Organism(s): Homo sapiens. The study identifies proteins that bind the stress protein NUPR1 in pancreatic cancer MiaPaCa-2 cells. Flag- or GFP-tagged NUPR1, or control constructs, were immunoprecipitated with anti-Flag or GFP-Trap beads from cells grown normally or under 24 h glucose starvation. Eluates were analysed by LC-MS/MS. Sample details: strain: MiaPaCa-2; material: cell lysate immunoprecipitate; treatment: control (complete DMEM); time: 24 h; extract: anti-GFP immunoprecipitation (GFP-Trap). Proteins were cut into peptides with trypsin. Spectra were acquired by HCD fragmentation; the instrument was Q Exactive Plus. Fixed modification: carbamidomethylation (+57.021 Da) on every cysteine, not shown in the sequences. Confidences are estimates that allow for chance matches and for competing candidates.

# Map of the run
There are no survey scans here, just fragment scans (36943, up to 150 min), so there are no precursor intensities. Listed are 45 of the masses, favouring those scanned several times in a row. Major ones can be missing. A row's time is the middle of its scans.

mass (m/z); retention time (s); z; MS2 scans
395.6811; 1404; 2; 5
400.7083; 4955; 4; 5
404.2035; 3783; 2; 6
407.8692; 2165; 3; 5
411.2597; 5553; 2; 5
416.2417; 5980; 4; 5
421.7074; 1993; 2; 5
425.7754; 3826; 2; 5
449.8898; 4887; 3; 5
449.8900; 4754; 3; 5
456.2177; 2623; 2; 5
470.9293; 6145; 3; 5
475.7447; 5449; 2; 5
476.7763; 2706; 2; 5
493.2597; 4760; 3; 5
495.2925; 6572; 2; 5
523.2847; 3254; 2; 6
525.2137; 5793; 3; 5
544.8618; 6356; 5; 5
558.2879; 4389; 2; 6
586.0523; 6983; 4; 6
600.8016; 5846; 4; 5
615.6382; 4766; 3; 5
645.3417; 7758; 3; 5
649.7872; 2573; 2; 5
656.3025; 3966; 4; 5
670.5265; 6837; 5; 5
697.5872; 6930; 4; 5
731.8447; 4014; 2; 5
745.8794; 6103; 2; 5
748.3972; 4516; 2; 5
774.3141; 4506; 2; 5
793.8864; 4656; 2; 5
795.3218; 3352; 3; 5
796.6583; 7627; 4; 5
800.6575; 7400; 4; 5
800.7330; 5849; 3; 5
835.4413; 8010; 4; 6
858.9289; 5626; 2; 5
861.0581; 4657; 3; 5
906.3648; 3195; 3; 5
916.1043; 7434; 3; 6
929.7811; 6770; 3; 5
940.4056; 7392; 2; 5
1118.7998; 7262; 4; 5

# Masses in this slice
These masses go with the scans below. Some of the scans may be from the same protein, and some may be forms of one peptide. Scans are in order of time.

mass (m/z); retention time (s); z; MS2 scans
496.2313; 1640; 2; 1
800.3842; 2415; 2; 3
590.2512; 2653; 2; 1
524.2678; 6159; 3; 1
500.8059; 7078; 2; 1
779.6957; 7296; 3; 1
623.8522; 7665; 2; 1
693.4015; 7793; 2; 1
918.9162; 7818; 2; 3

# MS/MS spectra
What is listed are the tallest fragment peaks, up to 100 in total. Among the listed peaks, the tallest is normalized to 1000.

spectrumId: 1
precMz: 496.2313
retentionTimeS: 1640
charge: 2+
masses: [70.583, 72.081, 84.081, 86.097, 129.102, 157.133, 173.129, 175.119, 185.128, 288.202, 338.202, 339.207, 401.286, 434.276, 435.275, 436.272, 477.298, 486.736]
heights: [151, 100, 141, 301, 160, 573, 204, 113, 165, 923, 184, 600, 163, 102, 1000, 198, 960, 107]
Peak identities: none
Best hit: no peptide assigned

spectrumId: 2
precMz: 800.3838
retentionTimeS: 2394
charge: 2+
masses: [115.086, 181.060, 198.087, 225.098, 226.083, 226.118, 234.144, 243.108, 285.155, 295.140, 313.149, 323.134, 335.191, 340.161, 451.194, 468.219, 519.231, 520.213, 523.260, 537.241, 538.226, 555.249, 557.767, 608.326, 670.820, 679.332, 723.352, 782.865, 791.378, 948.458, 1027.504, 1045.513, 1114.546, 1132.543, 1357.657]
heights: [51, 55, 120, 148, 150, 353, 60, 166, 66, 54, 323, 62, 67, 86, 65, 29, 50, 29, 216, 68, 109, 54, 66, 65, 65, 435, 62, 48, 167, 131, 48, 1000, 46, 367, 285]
Peak identities: 234.144 [y2], 335.191 [y3], 608.326 [y6], 723.352 [y7], 948.458 [y9], 1045.513 [y10], 523.260 [y10 2+], 1132.543 [y11], 1357.657 [y13], 679.332 [y13 2+], 243.108 [b2], 340.161 [b3], 468.219 [b4], 555.249 [b5], 1027.504 [y10-H2O], 1114.546 [y11-H2O], 557.767 [y11-H2O 2+], 670.820 [y13-NH3 2+], 225.098 [b2-H2O], 226.083 [b2-NH3], 323.134 [b3-NH3], 451.194 [b4-NH3], 537.241 [b5-H2O], 538.226 [b5-NH3], 791.378 [parent-H2O 2+], 226.118 [int. PQ], 295.140 [int. PQS-H2O], 313.149 [int. PQS]
Best hit: QNPQSPPQDSSVTSK (near certain, 99%)
Source protein: Protein deacetylase HDAC6 (HDAC6, Q9UBN7)

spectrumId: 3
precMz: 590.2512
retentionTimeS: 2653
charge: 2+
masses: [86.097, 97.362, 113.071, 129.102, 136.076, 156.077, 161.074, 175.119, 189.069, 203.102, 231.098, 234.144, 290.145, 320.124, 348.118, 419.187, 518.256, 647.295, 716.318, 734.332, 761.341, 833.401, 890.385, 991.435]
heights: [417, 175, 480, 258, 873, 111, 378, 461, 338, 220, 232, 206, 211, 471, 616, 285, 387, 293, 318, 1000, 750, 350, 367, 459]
Peak identities: 175.119 [y1], 290.145 [y2], 419.187 [y3], 518.256 [y4], 647.295 [y5], 761.341 [y6], 890.385 [y7], 991.435 [y8], 189.069 [b2], 161.074 [a2], 203.102 [int. TE-CO], 231.098 [int. TE]
Best hit: GMTENEVEDR (near certain, 99%)
Source protein: Cullin-2 (CUL2, Q13617)

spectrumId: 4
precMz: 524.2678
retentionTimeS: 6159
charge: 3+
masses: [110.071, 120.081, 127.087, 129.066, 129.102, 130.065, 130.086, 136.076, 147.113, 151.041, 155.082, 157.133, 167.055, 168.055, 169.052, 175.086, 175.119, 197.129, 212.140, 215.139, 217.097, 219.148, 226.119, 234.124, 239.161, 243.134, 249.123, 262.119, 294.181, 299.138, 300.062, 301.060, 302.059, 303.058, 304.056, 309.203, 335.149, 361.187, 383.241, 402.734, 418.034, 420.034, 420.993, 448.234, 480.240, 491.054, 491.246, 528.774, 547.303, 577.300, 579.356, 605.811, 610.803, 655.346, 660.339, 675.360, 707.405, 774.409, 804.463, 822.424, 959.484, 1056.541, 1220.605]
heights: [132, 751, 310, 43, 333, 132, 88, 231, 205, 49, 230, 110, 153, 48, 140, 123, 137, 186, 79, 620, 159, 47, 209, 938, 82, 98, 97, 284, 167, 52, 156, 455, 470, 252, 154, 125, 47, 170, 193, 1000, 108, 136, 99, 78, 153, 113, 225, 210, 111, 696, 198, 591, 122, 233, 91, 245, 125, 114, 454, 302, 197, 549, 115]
Peak identities: 175.119 [y1], 335.149 [y2], 448.234 [y3], 547.303 [y4], 675.360 [y5], 822.424 [y6], 959.484 [y7], 1056.541 [y8], 528.774 [y8 2+], 577.300 [y9 2+], 605.811 [y10 2+], 655.346 [y11 2+], 262.119 [b2], 361.187 [b3], 234.124 [a2], 127.087 [int. GP-CO], 155.082 [int. GP], 110.071 [Imm-H], 120.081 [Imm-F]
Best hit: NFVGPPHFQVICR (near certain, 99%)
Source protein: Cytoplasmic FMR1-interacting protein 1 (CYFIP1, Q7L576)

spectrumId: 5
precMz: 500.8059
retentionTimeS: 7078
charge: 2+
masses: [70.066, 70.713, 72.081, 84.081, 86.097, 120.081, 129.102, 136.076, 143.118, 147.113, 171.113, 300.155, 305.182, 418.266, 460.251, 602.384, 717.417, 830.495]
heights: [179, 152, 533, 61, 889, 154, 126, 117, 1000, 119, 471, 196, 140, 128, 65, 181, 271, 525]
Peak identities: 147.113 [y1], 305.182 [y3], 418.266 [y4], 602.384 [y6], 717.417 [y7], 830.495 [y8], 171.113 [b2], 129.102 [y1-H2O], 143.118 [a2], 300.155 [int. LDA], 72.081 [Imm-V], 84.081 [Imm-K-NH3], 86.097 [Imm-L/I]
Best hit: AVLDALLASK (near certain, 99%)
Source protein: Microtubule-associated protein 1S (MAP1S, Q66K74)

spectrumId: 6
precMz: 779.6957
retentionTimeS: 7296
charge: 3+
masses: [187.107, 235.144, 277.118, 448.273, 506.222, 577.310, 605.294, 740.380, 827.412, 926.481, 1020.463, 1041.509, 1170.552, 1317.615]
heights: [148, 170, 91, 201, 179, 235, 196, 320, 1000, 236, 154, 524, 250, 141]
Peak identities: 448.273 [y4], 577.310 [y5], 740.380 [y6], 827.412 [y7], 926.481 [y8], 1041.509 [y9], 1170.552 [y10], 1317.615 [y11], 506.222 [b4], 605.294 [b5], 1020.463 [b9], 235.144 [a2], 187.107 [int. VS], 277.118 [int. EF]
Best hit: VYDQVGTQEFEDVSYESTLK (near certain, 99%)
Source protein: Thimet oligopeptidase (THOP1, P52888)

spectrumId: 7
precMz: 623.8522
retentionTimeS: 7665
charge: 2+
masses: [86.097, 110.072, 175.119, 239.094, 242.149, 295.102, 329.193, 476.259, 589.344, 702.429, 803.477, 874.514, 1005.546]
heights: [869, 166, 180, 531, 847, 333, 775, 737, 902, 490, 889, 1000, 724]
Peak identities: 175.119 [y1], 329.193 [y3], 476.259 [y4], 589.344 [y5], 702.429 [y6], 803.477 [y7], 874.514 [y8], 1005.546 [y9], 242.149 [b3], 86.097 [Imm-L/I]
Best hit: AAVMATLLFPGR (near certain, 99%)
Source protein: Methylthioribulose-1-phosphate dehydratase (APIP, Q96GX9)

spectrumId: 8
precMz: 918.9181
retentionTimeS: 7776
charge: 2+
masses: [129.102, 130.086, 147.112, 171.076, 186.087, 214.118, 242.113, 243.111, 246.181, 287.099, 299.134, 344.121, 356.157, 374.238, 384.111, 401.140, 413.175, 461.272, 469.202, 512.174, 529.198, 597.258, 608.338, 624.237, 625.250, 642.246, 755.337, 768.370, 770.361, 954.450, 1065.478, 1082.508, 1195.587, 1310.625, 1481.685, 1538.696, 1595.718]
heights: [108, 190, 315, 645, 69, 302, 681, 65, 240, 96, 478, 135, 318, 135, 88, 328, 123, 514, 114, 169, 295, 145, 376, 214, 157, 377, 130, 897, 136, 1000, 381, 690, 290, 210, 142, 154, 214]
Peak identities: 147.112 [y1], 246.181 [y2], 374.238 [y3], 461.272 [y4], 608.338 [y5], 768.370 [y6], 954.450 [y7], 1082.508 [y8], 1195.587 [y9], 1310.625 [y10], 1481.685 [y12], 1538.696 [y13], 1595.718 [y14], 171.076 [b2], 242.113 [b3], 299.134 [b4], 356.157 [b5], 413.175 [b6], 642.246 [b8], 755.337 [b9], 129.102 [y1-H2O], 130.086 [y1-NH3], 1065.478 [y8-NH3], 624.237 [b8-H2O], 214.118 [a3], 186.087 [int. GAG], 287.099 [int. GND], 344.121 [int. GGND]
Best hit: (ac)-AGAGGGNDIQWCFSQVK (near certain, 99%)
Source protein: Serine/threonine-protein phosphatase 2A 55 kDa regulatory subunit B alpha isoform (PPP2R2A, P63151)

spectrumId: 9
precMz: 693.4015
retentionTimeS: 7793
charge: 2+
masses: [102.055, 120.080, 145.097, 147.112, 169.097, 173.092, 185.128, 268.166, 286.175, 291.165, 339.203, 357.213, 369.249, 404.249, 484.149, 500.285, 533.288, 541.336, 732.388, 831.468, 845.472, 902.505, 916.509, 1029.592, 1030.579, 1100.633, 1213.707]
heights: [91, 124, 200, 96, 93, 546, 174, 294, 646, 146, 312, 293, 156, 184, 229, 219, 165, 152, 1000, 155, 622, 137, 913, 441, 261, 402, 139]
Peak identities: 147.112 [y1], 291.165 [y3], 404.249 [y4], 533.288 [y5], 732.388 [y7], 845.472 [y8], 916.509 [y9], 1029.592 [y10], 1100.633 [y11], 1213.707 [y12], 173.092 [b2], 286.175 [b3], 357.213 [b4], 541.336 [b6], 268.166 [b3-H2O], 339.203 [b4-H2O], 145.097 [a2], 185.128 [int. AL], 369.249 [int. ALAL], 102.055 [Imm-E]
Best hit: TALALAIAQELGSK (near certain, 99%)
Source protein: RuvB-like 1 (RUVBL1, Q9Y265)

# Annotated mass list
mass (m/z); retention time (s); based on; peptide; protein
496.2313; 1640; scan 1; no label; -
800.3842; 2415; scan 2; QNPQSPPQDSSVTSK; HDAC6
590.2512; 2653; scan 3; GMTENEVEDR; CUL2
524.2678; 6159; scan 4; NFVGPPHFQVICR; CYFIP1
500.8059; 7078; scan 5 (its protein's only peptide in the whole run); AVLDALLASK; MAP1S (rests on one peptide)
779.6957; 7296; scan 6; VYDQVGTQEFEDVSYESTLK; THOP1
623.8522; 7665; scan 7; AAVMATLLFPGR; APIP
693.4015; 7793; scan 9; TALALAIAQELGSK; RUVBL1
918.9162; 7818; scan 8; (ac)-AGAGGGNDIQWCFSQVK; PPP2R2A